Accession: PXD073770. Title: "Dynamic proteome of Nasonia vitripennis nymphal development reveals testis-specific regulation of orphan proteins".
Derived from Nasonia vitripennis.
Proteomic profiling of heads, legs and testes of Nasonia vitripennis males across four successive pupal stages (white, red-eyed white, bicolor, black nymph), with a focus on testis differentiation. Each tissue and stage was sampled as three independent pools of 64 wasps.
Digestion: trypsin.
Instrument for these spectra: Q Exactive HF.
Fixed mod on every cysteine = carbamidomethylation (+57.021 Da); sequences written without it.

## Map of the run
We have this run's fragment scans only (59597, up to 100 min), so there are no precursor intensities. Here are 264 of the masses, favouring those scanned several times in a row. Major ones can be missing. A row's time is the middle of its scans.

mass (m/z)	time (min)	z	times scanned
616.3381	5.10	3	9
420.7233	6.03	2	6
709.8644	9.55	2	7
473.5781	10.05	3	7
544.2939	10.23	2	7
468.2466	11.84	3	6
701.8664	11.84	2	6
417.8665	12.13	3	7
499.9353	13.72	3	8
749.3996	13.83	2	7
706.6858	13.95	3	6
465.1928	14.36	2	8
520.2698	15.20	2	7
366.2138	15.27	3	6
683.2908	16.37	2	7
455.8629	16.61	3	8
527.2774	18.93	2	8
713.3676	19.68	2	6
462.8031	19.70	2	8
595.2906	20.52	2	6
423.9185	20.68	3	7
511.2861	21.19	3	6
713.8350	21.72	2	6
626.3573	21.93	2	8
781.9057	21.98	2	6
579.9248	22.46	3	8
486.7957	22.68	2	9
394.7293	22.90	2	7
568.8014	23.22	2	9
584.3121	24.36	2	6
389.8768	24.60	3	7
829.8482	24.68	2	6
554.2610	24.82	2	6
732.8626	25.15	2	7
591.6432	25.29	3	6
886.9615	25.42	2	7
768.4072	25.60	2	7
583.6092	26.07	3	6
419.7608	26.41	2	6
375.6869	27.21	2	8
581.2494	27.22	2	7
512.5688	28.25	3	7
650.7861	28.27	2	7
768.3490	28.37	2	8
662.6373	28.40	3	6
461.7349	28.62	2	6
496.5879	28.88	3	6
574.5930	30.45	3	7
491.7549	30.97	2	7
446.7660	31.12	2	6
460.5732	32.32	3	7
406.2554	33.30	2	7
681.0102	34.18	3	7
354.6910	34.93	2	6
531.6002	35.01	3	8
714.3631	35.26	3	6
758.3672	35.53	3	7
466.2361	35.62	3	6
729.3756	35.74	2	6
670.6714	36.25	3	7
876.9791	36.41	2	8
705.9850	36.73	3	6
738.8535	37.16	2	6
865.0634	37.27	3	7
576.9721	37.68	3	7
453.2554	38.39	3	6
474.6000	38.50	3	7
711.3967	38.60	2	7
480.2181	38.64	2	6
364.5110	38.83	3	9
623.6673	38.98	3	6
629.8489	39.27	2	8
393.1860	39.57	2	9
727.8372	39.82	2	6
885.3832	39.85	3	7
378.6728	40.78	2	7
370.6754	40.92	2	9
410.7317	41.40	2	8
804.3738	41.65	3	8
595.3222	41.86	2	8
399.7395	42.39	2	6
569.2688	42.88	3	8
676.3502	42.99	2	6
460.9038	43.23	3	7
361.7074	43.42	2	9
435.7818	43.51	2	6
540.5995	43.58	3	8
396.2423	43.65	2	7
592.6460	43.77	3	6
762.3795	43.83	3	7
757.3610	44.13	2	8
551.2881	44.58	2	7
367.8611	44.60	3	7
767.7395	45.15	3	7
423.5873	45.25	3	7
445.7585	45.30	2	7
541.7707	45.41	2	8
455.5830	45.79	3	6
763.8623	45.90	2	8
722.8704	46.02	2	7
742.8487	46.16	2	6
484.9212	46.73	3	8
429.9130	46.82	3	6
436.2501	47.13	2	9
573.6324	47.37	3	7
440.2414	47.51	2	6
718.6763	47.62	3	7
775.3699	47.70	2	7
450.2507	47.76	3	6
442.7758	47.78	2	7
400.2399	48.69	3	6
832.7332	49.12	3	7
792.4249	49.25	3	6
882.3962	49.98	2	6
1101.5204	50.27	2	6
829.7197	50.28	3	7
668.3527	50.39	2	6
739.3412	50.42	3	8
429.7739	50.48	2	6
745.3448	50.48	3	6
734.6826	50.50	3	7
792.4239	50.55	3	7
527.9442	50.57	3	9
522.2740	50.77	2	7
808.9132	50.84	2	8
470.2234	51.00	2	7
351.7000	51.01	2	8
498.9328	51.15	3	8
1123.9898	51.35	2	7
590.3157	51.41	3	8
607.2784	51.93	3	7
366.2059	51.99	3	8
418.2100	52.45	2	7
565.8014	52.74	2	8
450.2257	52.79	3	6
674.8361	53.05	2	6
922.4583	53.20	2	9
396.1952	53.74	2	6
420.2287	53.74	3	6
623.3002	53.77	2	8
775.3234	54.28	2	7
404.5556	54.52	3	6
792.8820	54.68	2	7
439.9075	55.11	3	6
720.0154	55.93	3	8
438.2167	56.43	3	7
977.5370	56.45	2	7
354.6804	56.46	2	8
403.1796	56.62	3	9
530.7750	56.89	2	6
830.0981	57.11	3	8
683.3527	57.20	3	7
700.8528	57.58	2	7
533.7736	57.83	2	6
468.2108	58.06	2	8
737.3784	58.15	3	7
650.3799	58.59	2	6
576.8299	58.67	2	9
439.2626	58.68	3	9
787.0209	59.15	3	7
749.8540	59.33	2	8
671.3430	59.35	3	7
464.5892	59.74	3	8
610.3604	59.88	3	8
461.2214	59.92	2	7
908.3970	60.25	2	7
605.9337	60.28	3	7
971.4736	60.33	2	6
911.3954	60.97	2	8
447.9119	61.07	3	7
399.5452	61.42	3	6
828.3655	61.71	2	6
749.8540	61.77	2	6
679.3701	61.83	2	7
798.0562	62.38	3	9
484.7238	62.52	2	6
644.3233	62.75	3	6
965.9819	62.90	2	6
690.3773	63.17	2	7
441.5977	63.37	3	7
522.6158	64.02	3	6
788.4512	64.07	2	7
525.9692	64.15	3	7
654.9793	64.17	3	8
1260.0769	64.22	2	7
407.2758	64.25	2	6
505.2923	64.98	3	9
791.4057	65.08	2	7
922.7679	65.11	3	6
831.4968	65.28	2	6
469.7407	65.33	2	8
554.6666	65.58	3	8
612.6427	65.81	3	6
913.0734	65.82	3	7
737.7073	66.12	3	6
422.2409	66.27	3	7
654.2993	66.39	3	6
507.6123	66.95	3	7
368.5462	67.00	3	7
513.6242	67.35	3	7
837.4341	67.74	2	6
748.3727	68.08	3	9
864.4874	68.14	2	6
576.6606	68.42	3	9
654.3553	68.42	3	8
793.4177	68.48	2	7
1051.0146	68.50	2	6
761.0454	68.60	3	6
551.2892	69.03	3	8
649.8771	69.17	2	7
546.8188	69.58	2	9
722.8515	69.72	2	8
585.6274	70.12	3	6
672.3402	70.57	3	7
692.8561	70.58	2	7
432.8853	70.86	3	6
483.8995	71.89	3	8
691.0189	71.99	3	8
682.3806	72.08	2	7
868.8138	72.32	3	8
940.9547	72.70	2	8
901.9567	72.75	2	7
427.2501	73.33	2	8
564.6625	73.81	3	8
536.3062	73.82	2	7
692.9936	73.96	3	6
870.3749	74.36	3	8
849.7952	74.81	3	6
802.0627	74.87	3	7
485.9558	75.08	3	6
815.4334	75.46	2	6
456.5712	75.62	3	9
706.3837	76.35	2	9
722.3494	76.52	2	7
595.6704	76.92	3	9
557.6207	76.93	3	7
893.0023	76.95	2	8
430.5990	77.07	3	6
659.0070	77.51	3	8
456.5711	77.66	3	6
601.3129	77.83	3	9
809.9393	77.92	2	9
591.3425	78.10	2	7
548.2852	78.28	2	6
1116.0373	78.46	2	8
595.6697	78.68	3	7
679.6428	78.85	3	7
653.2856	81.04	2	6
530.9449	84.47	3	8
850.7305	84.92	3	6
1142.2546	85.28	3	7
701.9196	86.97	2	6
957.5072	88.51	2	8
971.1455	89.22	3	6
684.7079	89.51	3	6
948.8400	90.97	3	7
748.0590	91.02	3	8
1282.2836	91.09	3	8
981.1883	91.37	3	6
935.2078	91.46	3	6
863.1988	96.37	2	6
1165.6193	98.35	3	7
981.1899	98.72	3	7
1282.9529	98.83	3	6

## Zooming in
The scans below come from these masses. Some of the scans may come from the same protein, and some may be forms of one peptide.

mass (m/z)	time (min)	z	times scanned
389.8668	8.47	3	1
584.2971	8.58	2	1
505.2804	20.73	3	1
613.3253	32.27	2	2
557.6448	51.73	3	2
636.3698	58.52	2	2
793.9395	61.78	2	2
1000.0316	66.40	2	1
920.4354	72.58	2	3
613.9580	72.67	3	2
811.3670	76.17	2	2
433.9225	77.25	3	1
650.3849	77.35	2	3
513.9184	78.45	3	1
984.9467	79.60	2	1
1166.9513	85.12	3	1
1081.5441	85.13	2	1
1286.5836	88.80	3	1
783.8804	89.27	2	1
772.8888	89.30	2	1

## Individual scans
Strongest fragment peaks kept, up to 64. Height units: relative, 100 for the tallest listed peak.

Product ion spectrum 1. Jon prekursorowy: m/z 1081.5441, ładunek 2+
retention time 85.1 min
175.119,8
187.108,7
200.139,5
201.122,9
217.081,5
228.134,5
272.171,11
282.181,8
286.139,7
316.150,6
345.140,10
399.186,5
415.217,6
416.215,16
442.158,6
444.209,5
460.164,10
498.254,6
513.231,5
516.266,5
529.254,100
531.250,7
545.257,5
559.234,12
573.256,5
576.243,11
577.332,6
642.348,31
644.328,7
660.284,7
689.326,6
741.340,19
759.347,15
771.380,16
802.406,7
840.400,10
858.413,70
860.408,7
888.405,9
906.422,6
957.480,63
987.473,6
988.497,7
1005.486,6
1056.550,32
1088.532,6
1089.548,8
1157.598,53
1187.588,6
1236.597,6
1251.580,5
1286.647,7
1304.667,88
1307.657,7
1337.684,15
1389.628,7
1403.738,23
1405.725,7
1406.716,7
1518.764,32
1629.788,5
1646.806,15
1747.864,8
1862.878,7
Assigned peaks:
529.25 → y4
1304.67 → b12
858.41 → b8
957.48 → y8
1157.60 → y10
1056.55 → y9
1518.76 → y13
642.35 → y5
1403.74 → y12
741.34 → b7-H2O
771.38 → y6
759.35 → b7
1646.81 → y14
272.17 → y2
345.14 → int DTQ
840.40 → b8-H2O
460.16 → int DTQD
201.12 → int SI
282.18 → b3-H2O
1747.86 → y15
175.12 → y1
187.11 → b2
1862.88 → y16
988.50 → y17²⁺
644.33 → b6
1286.65 → b12-H2O
415.22 → b4
316.15 → int SID
1088.53 → b10-H2O
987.47 → b9-H2O
498.25 → b5-H2O
1187.59 → b11-H2O
1005.49 → b9
516.27 → b5
217.08 → int DT
1629.79 → y14-NH3
444.21 → int TQDV
Shortlist:
1) VSIDTQDVFTVVSEIPCPR (0.99)
Source protein: Coatomer subunit gamma (A0A7M7PXV6)

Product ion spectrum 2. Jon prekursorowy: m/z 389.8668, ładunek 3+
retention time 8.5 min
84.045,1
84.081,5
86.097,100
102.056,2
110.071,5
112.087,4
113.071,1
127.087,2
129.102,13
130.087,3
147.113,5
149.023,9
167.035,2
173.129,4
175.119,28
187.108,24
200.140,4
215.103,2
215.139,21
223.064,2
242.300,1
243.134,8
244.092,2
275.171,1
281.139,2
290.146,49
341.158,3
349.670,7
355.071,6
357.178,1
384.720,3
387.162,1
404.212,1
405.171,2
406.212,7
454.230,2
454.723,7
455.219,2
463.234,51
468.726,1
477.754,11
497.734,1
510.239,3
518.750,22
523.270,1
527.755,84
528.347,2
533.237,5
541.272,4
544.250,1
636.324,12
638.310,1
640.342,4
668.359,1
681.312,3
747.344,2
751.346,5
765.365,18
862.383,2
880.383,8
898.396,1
Assigned peaks:
86.10 → Imm-L/I
527.76 → y8²⁺
463.23 → y7²⁺
290.15 → y2
175.12 → y1
518.75 → y8-H2O²⁺
215.14 → a2
243.13 → b2
406.21 → y6²⁺
454.72 → y7-NH3²⁺
349.67 → y5²⁺
110.07 → Imm-H
112.09 → Imm-R-NH3
681.31 → y5-NH3
341.16 → y5-NH3²⁺
102.06 → Imm-E
405.17 → y3
454.23 → y7-H2O²⁺
281.14 → y4²⁺
244.09 → int EN
544.25 → y4-NH3
387.16 → y3-H2O
84.05 → Imm-E-H2O
357.18 → b3
Shortlist:
1) IENIHRDDR (0.99)
Source protein: Ig-like domain-containing protein (100118902, A0A7M7G251)

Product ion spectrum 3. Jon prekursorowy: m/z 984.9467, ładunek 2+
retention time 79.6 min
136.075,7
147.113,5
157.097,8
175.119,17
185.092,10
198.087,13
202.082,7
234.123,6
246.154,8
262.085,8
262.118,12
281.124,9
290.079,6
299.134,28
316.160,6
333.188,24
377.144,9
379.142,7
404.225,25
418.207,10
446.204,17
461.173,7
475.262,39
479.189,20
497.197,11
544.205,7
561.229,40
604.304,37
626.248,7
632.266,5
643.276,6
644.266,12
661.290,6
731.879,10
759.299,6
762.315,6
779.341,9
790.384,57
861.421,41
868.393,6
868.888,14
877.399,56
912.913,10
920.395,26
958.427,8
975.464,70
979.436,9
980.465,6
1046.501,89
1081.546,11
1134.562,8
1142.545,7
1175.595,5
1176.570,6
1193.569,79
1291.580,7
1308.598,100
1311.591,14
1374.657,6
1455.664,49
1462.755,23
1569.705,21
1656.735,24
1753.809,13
Assigned peaks:
1308.60 → y12
1046.50 → y10
1193.57 → y11
975.46 → y9
790.38 → y7
877.40 → y16²⁺
1455.66 → y13
861.42 → y8
561.23 → int PSNFD
475.26 → y5
604.30 → y6
299.13 → int PSN
404.23 → y4
333.19 → y3
1656.74 → y15
1569.71 → y14
446.20 → int PSNF
175.12 → y1
868.89 → y16-NH3²⁺
198.09 → b3-H2O
262.12 → int NF
644.27 → b7-NH3
497.20 → b6-NH3
185.09 → int PS
912.91 → y17²⁺
377.14 → int NFD
281.12 → int PSN-H2O
157.10 → int PS-CO
246.15 → y2
202.08 → int SN
1291.58 → y12-NH3
234.12 → int NF-CO
643.28 → b7-H2O
868.39 → y16-H2O²⁺
759.30 → b8-NH3
316.16 → y3-NH3
661.29 → b7
Shortlist:
1) GSAPSNFDFANAWEAASAR (0.99)
Source protein: Coatomer subunit gamma (A0A7M7PXV6)

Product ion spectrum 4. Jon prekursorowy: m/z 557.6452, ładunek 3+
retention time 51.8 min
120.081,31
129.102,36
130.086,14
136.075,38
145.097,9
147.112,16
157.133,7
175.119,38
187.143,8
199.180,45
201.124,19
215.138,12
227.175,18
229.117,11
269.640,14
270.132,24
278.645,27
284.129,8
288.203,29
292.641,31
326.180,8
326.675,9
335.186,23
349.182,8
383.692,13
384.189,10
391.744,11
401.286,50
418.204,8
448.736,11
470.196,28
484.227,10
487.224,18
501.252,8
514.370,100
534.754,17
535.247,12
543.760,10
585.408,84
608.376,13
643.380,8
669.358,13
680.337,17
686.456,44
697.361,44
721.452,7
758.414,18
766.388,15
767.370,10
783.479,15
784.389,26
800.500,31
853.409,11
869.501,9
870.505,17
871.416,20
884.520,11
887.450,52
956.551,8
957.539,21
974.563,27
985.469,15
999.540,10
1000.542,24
Assigned peaks:
514.37 → y4
585.41 → y5
401.29 → y3
199.18 → int LI-CO
697.36 → b6
686.46 → y6
175.12 → y1
292.64 → b5²⁺
800.50 → y7
288.20 → y2
470.20 → b4-NH3
974.56 → y9
784.39 → b7
957.54 → y9-NH3
871.42 → b8
201.12 → int LS
227.18 → int LI
487.22 → b4
680.34 → b6-NH3
534.75 → b10-H2O²⁺
870.51 → y8-NH3
985.47 → b9
766.39 → b7-H2O
783.48 → y7-NH3
383.69 → b7-H2O²⁺
535.25 → b10-NH3²⁺
853.41 → b8-H2O
391.74 → y7-H2O²⁺
384.19 → b7-NH3²⁺
484.23 → b9-H2O²⁺
767.37 → b7-NH3
543.76 → b10²⁺
284.13 → b5-NH3²⁺
349.18 → b6²⁺
956.55 → y9-H2O
Shortlist:
1) QDRSPLSSNTALIIR (0.99)
Source protein: Ig-like domain-containing protein (100118902, A0A7M7G251)

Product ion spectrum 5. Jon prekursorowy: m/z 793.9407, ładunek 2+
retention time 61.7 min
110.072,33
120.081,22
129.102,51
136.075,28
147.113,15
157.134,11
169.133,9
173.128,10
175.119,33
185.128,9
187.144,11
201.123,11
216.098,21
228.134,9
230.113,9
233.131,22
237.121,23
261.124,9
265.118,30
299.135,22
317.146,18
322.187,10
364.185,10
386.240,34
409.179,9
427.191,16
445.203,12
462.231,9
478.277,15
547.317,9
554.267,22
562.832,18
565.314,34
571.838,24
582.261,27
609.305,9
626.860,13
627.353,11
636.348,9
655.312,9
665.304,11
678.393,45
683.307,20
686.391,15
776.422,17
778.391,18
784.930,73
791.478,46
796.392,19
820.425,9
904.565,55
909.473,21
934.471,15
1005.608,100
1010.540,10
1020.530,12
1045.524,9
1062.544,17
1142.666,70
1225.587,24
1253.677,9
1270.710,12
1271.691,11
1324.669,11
Assigned peaks:
1005.61 → y9
784.93 → parent-H2O²⁺
1142.67 → y10
904.57 → y8
791.48 → y7
678.39 → y6
565.31 → y5
175.12 → y1
110.07 → Imm-H
582.26 → b6
571.84 → y10²⁺
299.14 → b4-H2O
554.27 → a6
120.08 → Imm-F
216.10 → b3
909.47 → b9
683.31 → b7
796.39 → b8
562.83 → y10-H2O²⁺
778.39 → b8-H2O
317.15 → b4
427.19 → b5-H2O
478.28 → y4
686.39 → y12²⁺
626.86 → y11-H2O²⁺
445.20 → b5
1270.71 → y11
665.30 → b7-H2O
201.12 → int LS
627.35 → y11-NH3²⁺
322.19 → y2
173.13 → int LS-CO
230.11 → int TQ
Shortlist:
1) SGATQHTLLLSGVFR (0.90)
Source protein: Coatomer subunit gamma (A0A7M7PXV6)
Further peaks fit a co-eluting peptide: TYVYQNSWGLTTR/2 at m/z 794.89, with b2 265.12, b3 364.19, y5 547.32, b5 655.31, y7 820.43, y8 934.47, y10 1225.59, y11 1324.67

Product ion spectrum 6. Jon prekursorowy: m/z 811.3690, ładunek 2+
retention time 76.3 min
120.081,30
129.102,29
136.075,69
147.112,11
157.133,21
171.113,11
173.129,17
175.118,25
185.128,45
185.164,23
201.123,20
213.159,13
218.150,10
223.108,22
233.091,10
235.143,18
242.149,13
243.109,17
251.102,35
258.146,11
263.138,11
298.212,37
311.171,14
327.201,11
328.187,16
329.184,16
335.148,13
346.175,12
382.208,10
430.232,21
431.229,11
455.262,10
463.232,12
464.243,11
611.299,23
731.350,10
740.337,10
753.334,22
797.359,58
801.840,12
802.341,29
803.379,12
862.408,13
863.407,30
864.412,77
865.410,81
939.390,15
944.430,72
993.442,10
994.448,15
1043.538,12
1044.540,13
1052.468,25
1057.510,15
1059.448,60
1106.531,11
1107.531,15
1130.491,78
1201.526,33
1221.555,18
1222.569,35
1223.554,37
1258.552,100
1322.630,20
Assigned peaks:
1258.55 → y11
1130.49 → y9
944.43 → y7
136.08 → Imm-Y
1059.45 → y8
797.36 → y6
251.10 → b2
1201.53 → y10
120.08 → Imm-F
175.12 → y1
611.30 → y4
223.11 → a2
201.12 → int SI
173.13 → int SI-CO
242.15 → int IGA
335.15 → y2
346.18 → b3-H2O
258.15 → int SIG
171.11 → int IG
740.34 → y5
233.09 → b2-H2O
Shortlist:
1) YSIGAADFGEYICR (0.99)
Source protein: Ig-like domain-containing protein (100118902, A0A7M7G251)
Further peaks fit a co-eluting peptide: VINQILTEMDGMGAK/2 at m/z 810.41, with y1 147.11, b2 213.16, y2 218.15, b3 327.20, b4 455.26, y5 463.23, y9 939.39, y10 1052.47

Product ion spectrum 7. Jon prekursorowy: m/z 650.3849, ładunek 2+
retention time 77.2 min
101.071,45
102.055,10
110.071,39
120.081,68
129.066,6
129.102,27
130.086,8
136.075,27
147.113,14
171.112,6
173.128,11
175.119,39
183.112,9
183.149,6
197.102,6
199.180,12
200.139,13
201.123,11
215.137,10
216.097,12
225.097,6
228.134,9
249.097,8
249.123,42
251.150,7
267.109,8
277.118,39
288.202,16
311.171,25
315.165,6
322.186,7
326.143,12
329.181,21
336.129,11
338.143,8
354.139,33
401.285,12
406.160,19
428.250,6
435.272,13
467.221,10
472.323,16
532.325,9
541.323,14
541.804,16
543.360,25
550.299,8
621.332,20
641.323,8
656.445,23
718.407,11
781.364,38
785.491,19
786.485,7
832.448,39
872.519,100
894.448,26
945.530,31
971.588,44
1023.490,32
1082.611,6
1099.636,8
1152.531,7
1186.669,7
Assigned peaks:
872.52 → y8
101.07 → Imm-Q
971.59 → y9
175.12 → y1
311.17 → b3-H2O
543.36 → y5
656.45 → y6
329.18 → b3
785.49 → y7
288.20 → y2
472.32 → y4
541.32 → y10-H2O²⁺
401.29 → y3
201.12 → b2
173.13 → a2
102.06 → Imm-E
183.11 → b2-H2O
1099.64 → y10
1186.67 → y11
1082.61 → y10-NH3
428.25 → b4
315.17 → int SQV
Shortlist:
1) LSQVSELAAIIR (0.99)
Source protein: Coatomer subunit gamma (A0A7M7PXV6)

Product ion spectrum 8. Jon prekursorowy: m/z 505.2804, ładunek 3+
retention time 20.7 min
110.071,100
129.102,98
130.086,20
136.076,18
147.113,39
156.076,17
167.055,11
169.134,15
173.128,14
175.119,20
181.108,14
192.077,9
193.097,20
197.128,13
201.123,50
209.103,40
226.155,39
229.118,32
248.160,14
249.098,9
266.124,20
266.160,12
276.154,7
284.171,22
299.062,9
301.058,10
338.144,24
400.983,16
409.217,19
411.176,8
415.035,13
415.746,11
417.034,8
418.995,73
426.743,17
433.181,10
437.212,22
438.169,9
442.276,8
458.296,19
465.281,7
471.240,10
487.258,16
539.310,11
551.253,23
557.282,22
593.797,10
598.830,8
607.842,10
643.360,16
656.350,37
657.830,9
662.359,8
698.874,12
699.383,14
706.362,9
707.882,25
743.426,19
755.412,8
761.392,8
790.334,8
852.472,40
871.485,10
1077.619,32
Assigned peaks:
110.07 → Imm-H
129.10 → y1-H2O
201.12 → a2
852.47 → y7
209.10 → int AH
147.11 → y1
226.16 → int PK
656.35 → y5
229.12 → b2
1077.62 → y9
707.88 → y12²⁺
338.14 → int EAH
437.21 → b4
284.17 → y2
557.28 → y4
130.09 → y1-NH3
409.22 → a4
426.74 → y7²⁺
643.36 → y11²⁺
169.13 → int PV-CO
181.11 → int AH-CO
197.13 → int PV
698.87 → y12-H2O²⁺
266.16 → y2-H2O
539.31 → y9²⁺
607.84 → y10²⁺
706.36 → int PVVSWH
662.36 → b6
755.41 → y6
411.18 → int SWH
Shortlist:
1) VEAHPKPVVSWHK (0.99)
Source protein: Ig-like domain-containing protein (100118902, A0A7M7G251)

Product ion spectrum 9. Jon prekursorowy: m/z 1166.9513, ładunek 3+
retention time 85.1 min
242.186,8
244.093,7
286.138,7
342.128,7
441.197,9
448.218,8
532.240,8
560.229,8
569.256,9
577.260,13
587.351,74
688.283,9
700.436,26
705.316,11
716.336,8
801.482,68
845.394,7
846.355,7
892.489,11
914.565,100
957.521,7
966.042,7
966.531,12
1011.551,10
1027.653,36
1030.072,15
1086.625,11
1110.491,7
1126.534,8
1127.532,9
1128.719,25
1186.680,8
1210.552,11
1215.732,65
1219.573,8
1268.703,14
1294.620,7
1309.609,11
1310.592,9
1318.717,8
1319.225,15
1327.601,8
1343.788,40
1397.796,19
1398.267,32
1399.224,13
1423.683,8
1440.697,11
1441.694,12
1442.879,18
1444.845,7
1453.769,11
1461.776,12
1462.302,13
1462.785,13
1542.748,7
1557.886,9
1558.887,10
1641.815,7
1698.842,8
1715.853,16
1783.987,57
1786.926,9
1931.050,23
Assigned peaks:
914.57 → y8
587.35 → y5
801.48 → y7
1215.73 → y11
1783.99 → y16
1343.79 → y12
1027.65 → y9
700.44 → y6
1931.05 → y17
1442.88 → y13
1715.85 → b15
1319.23 → y23²⁺ isotope
1030.07 → y18²⁺
577.26 → b5
1461.78 → y26²⁺
1441.69 → b13 isotope
1210.55 → b11-H2O
1440.70 → b13
892.49 → y16²⁺
1086.63 → y19²⁺
705.32 → b6
1309.61 → b12-H2O
1558.89 → y14 isotope
569.26 → int PEDVQ
1310.59 → b12-NH3
688.28 → b6-NH3
441.20 → int PEDV
1557.89 → y14
242.19 → int LK
560.23 → b5-NH3
1318.72 → y23²⁺
1698.84 → b15-NH3
1186.68 → y21²⁺
1423.68 → b13-NH3
1327.60 → b12
448.22 → b4
342.13 → int PED
244.09 → int NE
1110.49 → b10-NH3
846.36 → b8-NH3
966.04 → y17²⁺
957.52 → y17-NH3²⁺
Shortlist:
1) LGYNEQGTTYTVLKFPEDVQSTIITLPTTLR (0.99)
Source protein: Coatomer subunit gamma (A0A7M7PXV6)

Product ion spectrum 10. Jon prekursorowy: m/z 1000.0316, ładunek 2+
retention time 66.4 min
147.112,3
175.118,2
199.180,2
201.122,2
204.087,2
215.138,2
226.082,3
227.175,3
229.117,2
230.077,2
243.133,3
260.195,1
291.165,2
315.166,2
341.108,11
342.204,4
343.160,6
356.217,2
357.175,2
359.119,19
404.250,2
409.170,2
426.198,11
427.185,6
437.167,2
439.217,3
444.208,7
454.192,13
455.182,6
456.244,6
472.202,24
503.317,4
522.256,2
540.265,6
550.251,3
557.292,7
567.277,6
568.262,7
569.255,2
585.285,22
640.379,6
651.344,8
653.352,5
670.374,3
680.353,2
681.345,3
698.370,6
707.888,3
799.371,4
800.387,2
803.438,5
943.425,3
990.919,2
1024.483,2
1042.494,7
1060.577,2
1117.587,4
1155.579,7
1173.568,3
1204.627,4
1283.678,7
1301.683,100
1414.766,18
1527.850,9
Assigned peaks: -
Shortlist: no reliable match

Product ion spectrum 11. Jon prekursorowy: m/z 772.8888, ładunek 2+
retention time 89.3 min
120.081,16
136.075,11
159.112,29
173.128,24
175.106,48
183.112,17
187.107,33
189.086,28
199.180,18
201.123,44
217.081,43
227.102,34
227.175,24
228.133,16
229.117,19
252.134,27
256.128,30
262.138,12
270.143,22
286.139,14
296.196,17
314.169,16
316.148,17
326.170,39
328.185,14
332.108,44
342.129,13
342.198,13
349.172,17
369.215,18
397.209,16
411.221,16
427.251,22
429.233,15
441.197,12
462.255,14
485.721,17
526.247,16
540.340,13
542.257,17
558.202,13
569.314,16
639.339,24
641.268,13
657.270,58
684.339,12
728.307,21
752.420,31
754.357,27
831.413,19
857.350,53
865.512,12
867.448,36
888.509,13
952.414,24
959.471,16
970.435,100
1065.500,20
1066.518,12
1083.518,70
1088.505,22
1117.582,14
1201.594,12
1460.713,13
Assigned peaks:
970.44 → b9
1083.52 → b10
657.27 → b6
857.35 → b8
175.11 → y2
332.11 → b3
217.08 → b2
326.17 → int PEV
189.09 → a2
427.25 → int AELI
728.31 → b7
1065.50 → b10-H2O
349.17 → y4
314.17 → int AEL
397.21 → int PEVA
526.25 → int PEVAE
462.26 → y5
342.13 → int EDP
558.20 → b5
888.51 → y9
441.20 → int DPEV
262.14 → y3
Shortlist:
1) SEDPEVAELIISSVG (0.99)
Source protein: Coatomer subunit gamma (A0A7M7PXV6)
Further peaks fit a co-eluting peptide: LSLDLLSLSTALEQFDSHGLR/3 at m/z 772.42, with b2 201.12, b4 429.23, y5 569.31, y6 684.34, y7 831.41, y8 959.47, y9 1088.51, y10 1201.59, y13 1460.71

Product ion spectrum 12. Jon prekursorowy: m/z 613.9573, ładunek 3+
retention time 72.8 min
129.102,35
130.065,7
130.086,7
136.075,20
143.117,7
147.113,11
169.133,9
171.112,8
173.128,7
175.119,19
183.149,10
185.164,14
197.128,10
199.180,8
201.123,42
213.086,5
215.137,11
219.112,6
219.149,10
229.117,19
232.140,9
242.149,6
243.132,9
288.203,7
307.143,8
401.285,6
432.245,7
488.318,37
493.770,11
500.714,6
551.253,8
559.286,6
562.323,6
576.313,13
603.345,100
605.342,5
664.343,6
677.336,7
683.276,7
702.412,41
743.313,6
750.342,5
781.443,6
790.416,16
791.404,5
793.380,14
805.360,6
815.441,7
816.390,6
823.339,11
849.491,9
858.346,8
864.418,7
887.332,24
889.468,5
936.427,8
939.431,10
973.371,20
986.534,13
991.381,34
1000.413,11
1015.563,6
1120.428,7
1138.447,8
Assigned peaks:
603.35 → y5
702.41 → y6
488.32 → y4
991.38 → b9
973.37 → b9-H2O
175.12 → y1
1138.45 → b10
858.35 → b8-H2O
288.20 → y2
743.31 → b7-H2O
401.29 → y3
213.09 → b2-H2O
Shortlist:
1) ETAKTDDDDFVDSLLR (0.90)
Source protein: Ig-like domain-containing protein (100118902, A0A7M7G251)

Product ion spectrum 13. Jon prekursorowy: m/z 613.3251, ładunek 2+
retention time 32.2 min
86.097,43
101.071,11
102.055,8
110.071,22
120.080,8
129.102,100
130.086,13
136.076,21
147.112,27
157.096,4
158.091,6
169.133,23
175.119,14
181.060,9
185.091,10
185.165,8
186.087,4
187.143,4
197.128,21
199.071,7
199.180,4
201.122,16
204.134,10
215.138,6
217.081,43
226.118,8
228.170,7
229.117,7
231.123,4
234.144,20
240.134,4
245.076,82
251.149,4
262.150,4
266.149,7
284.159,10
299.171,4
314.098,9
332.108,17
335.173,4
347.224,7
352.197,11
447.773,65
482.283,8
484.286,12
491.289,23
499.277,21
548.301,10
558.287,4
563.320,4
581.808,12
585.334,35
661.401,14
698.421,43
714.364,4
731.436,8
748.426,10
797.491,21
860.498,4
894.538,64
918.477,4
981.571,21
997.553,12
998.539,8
Assigned peaks:
129.10 → y1-H2O
245.08 → b2
447.77 → y8²⁺
894.54 → y8
86.10 → Imm-L/I
217.08 → a2
698.42 → y6
585.33 → y5
147.11 → y1
169.13 → int PV-CO
491.29 → y9²⁺
110.07 → Imm-H
797.49 → y7
981.57 → y9
197.13 → int PV
234.14 → y2
332.11 → b3
201.12 → int IS
661.40 → int PVITHI
130.09 → y1-NH3
484.29 → y4
352.20 → int ITH
185.09 → int SP
284.16 → int SPV
314.10 → b3-H2O
102.06 → Imm-E
482.28 → y9-H2O²⁺
347.22 → y3
266.15 → int SPV-H2O
215.14 → int IT
251.15 → int HI
157.10 → int SP-CO
187.14 → int IT-CO
Shortlist:
1) DESPVITHISK (0.99)
Source protein: Ig-like domain-containing protein (100118902, A0A7M7G251)

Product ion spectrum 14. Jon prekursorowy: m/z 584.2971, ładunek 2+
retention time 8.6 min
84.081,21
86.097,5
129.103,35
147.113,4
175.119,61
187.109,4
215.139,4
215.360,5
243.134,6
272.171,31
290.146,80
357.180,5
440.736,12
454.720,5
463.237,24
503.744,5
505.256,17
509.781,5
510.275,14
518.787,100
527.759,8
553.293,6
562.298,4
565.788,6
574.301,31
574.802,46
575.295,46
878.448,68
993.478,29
Same neutral mass as scan 2, at another charge and at about the same time. Recurring here: scan 2's b2, b3, y1, y2, y7²⁺ and y8²⁺.
Assigned peaks:
290.15 → y2
878.45 → b7
175.12 → y1
575.30 → parent-H2O²⁺
993.48 → b8
463.24 → y7²⁺
527.76 → y8²⁺
243.13 → b2
86.10 → Imm-L/I
454.72 → y7-NH3²⁺
357.18 → b3
215.14 → a2
Shortlist:
1) IENIHRDDR (0.98)
Source protein: Ig-like domain-containing protein (100118902, A0A7M7G251)

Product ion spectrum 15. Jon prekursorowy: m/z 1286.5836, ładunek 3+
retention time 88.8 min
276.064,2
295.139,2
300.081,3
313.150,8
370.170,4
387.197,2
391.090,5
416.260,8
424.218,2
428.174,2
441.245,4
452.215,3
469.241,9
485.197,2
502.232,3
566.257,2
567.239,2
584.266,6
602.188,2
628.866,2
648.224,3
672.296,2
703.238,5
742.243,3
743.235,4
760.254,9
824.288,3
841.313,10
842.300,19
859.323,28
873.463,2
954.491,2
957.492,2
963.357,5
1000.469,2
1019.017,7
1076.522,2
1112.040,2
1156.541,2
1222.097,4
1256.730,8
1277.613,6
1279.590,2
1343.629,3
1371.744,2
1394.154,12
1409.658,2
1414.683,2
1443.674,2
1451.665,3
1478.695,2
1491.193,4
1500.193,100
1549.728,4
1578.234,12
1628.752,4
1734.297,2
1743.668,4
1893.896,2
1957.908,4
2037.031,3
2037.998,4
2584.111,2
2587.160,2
Assigned peaks:
1500.19 → y25²⁺
859.32 → b8
842.30 → b8-NH3
1578.23 → y27²⁺
1394.15 → y23²⁺
841.31 → b8-H2O
469.24 → int PNTGV
760.25 → b7
1256.73 → y10
313.15 → int PNT
416.26 → y3
1019.02 → y16²⁺
1277.61 → y21-NH3²⁺
391.09 → b3
703.24 → b6
1491.19 → y25-H2O²⁺
370.17 → int PNTG
1628.75 → y28²⁺
1549.73 → y26²⁺
1222.10 → y20²⁺
743.24 → b7-NH3
2037.03 → y16
1451.67 → y24²⁺
742.24 → b7-H2O
1343.63 → y22²⁺
1734.30 → y30²⁺
1076.52 → y17²⁺
1156.54 → y30³⁺
1112.04 → y18²⁺
954.49 → y15²⁺
628.87 → y10²⁺
295.14 → int PNT-H2O
1371.74 → y11
428.17 → int DPNT
276.06 → b2
602.19 → b5
Shortlist:
1) DCDPNTGVPDTDQGYADEYMLEDLEITLRDQIR (0.90)
Source protein: Coatomer subunit gamma (A0A7M7PXV6)

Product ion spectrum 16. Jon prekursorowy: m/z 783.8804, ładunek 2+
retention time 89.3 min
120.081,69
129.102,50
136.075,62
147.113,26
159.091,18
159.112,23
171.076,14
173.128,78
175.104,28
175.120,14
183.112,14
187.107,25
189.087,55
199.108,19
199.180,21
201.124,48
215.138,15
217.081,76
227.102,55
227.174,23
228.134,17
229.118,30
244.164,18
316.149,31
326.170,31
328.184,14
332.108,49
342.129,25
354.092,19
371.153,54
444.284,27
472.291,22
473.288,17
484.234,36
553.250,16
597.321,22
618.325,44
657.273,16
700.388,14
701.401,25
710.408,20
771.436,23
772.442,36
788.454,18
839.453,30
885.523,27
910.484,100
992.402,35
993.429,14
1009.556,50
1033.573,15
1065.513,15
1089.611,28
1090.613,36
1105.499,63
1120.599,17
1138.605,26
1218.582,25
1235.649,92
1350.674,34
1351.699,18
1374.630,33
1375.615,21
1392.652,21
Assigned peaks: -
Shortlist: none found

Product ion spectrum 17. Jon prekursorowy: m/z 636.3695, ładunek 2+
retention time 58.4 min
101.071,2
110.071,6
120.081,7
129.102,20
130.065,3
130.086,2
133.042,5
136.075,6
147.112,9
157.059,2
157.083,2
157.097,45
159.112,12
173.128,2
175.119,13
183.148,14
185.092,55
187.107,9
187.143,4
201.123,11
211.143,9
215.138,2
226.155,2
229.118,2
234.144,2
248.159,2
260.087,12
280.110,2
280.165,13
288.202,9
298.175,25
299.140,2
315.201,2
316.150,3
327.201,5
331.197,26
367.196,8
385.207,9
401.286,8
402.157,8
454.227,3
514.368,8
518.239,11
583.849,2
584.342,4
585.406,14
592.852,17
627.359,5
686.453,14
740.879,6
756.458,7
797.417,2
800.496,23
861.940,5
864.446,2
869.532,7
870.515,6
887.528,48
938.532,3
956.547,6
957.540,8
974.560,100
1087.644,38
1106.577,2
Against scan 4, the neutral mass is about 399.19 Da lighter. The peaks in common include scan 4's y1, y2, y3, y4, y5, y6, y7 and y9. Moved by the same mass: scan 4's b6 to 298.18 (b3 here), b7 to 385.21 (b4 here).
Assigned peaks:
974.56 → y9
185.09 → b2
887.53 → y8
157.10 → a2
1087.64 → y10
298.18 → b3
800.50 → y7
592.85 → y11²⁺
686.45 → y6
585.41 → y5
183.15 → int PL-CO
280.17 → b3-H2O
175.12 → y1
201.12 → int LS
385.21 → b4
288.20 → y2
211.14 → int PL
957.54 → y9-NH3
367.20 → b4-H2O
401.29 → y3
514.37 → y4
956.55 → y9-H2O
627.36 → parent-H2O²⁺
584.34 → y11-NH3²⁺
454.23 → b5-H2O
173.13 → int LS-CO
583.85 → y11-H2O²⁺
Shortlist:
1) SPLSSNTALIIR (0.99)
Source protein: Ig-like domain-containing protein (100118902, A0A7M7G251)

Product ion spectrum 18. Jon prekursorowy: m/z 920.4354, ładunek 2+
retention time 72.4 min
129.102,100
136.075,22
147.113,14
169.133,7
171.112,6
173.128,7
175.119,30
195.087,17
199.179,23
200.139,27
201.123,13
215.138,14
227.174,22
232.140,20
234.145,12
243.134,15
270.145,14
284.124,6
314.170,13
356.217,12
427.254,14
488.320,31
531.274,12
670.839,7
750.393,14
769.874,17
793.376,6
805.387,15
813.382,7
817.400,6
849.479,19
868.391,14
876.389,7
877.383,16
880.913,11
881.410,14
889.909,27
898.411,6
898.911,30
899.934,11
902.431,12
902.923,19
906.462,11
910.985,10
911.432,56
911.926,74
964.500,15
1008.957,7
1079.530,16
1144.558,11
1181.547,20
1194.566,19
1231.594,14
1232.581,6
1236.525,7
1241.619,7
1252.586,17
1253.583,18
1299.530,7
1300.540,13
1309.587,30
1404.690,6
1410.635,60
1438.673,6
Assigned peaks:
911.93 → parent-NH3²⁺
1410.64 → y12
911.43 → parent-H2O²⁺
488.32 → y4
175.12 → y1
1309.59 → y11
1194.57 → y10
849.48 → y7
769.87 → y13²⁺
1079.53 → y9
805.39 → y14²⁺
964.50 → y8
531.27 → b5
284.12 → b3-H2O
Shortlist:
1) ETAKTDDDDFVDSLLR (0.99)
Source protein: Ig-like domain-containing protein (100118902, A0A7M7G251)

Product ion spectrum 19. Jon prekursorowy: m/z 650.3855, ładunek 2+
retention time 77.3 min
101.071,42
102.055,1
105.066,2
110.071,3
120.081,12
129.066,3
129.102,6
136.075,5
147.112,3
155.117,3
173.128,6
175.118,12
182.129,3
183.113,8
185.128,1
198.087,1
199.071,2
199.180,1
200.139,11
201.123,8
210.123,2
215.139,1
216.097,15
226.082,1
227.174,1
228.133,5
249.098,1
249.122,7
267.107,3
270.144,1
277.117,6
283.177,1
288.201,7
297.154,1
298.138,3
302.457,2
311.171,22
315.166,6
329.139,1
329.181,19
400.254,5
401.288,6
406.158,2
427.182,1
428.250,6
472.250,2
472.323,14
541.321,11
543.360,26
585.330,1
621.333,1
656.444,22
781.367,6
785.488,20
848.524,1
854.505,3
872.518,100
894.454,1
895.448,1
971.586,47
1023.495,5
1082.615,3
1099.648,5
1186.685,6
The same precursor as scan 7 and at about the same time. Recurring here: scan 7's y4, y5, y6, y7, y8, y9, y10 and y11.
Assigned peaks:
872.52 → y8
971.59 → y9
101.07 → Imm-Q
543.36 → y5
311.17 → b3-H2O
656.44 → y6
785.49 → y7
329.18 → b3
216.10 → int SQ
472.32 → y4
175.12 → y1
200.14 → int QV-CO
541.32 → y10-H2O²⁺
201.12 → b2
183.11 → b2-H2O
288.20 → y2
401.29 → y3
173.13 → a2
428.25 → b4
1186.69 → y11
315.17 → int SQV
1099.65 → y10
400.25 → a4
228.13 → int QV
1082.62 → y10-NH3
854.51 → y8-H2O
585.33 → y11-NH3²⁺
102.06 → Imm-E
198.09 → int SQ-H2O
227.17 → int II
199.18 → int II-CO
185.13 → int LA
297.15 → int SQV-H2O
Shortlist:
1) LSQVSELAAIIR (0.99)
Source protein: Coatomer subunit gamma (A0A7M7PXV6)

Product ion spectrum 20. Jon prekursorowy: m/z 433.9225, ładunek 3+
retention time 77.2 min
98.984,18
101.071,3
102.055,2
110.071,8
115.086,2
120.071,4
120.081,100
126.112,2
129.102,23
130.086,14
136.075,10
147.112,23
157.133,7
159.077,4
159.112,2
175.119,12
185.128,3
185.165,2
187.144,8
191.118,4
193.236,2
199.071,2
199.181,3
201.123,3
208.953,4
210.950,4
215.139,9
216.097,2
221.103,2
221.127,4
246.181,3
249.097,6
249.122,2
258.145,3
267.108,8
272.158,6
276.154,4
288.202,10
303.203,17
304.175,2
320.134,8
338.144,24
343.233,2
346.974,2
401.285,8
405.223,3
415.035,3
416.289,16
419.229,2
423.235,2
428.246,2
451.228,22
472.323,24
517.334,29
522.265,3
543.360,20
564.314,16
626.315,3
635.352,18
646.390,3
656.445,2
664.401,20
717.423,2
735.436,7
Same neutral mass as scan 7, at another charge and at about the same time. The peaks in common include scan 7's b2, b4, y1, y2, y3, y4, y5 and y6.
Assigned peaks:
472.32 → y4
543.36 → y5
175.12 → y1
288.20 → y2
401.29 → y3
626.32 → b6-H2O
101.07 → Imm-Q
201.12 → b2
656.45 → y6
102.06 → Imm-E
428.25 → b4
Shortlist:
1) LSQVSELAAIIR (0.90)
Source protein: Coatomer subunit gamma (A0A7M7PXV6)
Further peaks fit a co-eluting peptide: EHALLAFTLGVK/3 at m/z 433.59, with y1 147.11, y2 246.18, b2 267.11, y3 303.20, b3 338.14, y4 416.29, b4 451.23, y5 517.33, b5 564.31, b6 635.35, y6 664.40, y7 735.44

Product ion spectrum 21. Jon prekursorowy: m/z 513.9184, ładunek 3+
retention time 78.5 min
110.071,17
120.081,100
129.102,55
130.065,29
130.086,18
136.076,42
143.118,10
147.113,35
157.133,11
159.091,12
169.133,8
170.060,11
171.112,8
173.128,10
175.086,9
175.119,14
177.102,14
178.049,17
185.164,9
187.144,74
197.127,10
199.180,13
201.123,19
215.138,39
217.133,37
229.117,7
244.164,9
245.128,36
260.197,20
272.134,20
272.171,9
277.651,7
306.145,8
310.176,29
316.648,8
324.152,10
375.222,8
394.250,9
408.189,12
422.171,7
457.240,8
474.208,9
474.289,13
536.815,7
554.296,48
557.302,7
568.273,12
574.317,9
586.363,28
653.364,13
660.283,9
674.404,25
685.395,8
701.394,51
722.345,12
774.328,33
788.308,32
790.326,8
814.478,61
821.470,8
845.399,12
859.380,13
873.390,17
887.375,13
Assigned peaks: -
Shortlist: no confident match

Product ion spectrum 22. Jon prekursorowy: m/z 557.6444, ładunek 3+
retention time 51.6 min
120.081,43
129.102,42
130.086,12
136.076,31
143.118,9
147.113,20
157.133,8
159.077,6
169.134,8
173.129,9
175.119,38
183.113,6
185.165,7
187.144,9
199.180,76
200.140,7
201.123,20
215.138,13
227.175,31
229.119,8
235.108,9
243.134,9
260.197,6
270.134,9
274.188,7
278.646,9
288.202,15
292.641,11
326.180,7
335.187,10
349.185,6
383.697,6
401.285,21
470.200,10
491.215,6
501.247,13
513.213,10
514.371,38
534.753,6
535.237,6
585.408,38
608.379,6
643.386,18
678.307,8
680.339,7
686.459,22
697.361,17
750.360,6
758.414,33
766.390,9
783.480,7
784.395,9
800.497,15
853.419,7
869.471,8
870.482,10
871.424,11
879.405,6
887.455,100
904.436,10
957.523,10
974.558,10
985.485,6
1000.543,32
The same precursor as scan 4 and at about the same time. Shared peaks include scan 4's y1, y2, y3, y4, y5, y6, y7 and y9.
Assigned peaks:
175.12 → y1
585.41 → y5
514.37 → y4
686.46 → y6
401.29 → y3
697.36 → b6
288.20 → y2
800.50 → y7
292.64 → b5²⁺
871.42 → b8
974.56 → y9
957.52 → y9-NH3
470.20 → b4-NH3
235.11 → b4-H2O²⁺
784.40 → b7
766.39 → b7-H2O
680.34 → b6-NH3
853.42 → b8-H2O
783.48 → y7-NH3
534.75 → b10-H2O²⁺
383.70 → b7-H2O²⁺
349.19 → b6²⁺
Shortlist:
1) QDRSPLSSNTALIIR (0.99)
Source protein: Ig-like domain-containing protein (100118902, A0A7M7G251)

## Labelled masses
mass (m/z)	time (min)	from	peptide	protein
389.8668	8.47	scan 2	IENIHRDDR	Ig-like domain-containing protein (A0A7M7G251)
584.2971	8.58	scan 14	IENIHRDDR	Ig-like domain-containing protein (A0A7M7G251)
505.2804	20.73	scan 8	VEAHPKPVVSWHK	Ig-like domain-containing protein (A0A7M7G251)
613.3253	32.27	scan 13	DESPVITHISK	Ig-like domain-containing protein (A0A7M7G251)
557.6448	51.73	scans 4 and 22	QDRSPLSSNTALIIR	Ig-like domain-containing protein (A0A7M7G251)
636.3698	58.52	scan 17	SPLSSNTALIIR	Ig-like domain-containing protein (A0A7M7G251)
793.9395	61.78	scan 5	SGATQHTLLLSGVFR	Coatomer subunit gamma (A0A7M7PXV6)
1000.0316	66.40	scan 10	unlabelled	-
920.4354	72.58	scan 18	ETAKTDDDDFVDSLLR	Ig-like domain-containing protein (A0A7M7G251)
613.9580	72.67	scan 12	ETAKTDDDDFVDSLLR	Ig-like domain-containing protein (A0A7M7G251)
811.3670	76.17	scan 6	YSIGAADFGEYICR	Ig-like domain-containing protein (A0A7M7G251)
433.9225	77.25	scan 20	LSQVSELAAIIR	Coatomer subunit gamma (A0A7M7PXV6)
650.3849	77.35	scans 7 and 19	LSQVSELAAIIR	Coatomer subunit gamma (A0A7M7PXV6)
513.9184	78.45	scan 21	unlabelled	-
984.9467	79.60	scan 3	GSAPSNFDFANAWEAASAR	Coatomer subunit gamma (A0A7M7PXV6)
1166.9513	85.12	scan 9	LGYNEQGTTYTVLKFPEDVQSTIITLPTTLR	Coatomer subunit gamma (A0A7M7PXV6)
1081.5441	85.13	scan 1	VSIDTQDVFTVVSEIPCPR	Coatomer subunit gamma (A0A7M7PXV6)
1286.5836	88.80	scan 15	DCDPNTGVPDTDQGYADEYMLEDLEITLRDQIR	Coatomer subunit gamma (A0A7M7PXV6)
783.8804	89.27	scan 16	unlabelled	-
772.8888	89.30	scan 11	SEDPEVAELIISSVG	Coatomer subunit gamma (A0A7M7PXV6)

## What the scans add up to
- Scans 1, 3, 5, 7, 9, 11, 15, 19 and 20: 7 peptides of Coatomer subunit gamma (A0A7M7PXV6). These scans cover residues 609-620, 673-722, 727-778, 820-834 and 859-873 of its 873 residues.
- Scans 2, 4, 6, 8, 12, 13, 14, 17, 18 and 22: 7 peptides of Ig-like domain-containing protein (100118902, A0A7M7G251). These scans cover residues 28-38, 72-86, 196-204, 254-266 and 274-303 of its 330 residues.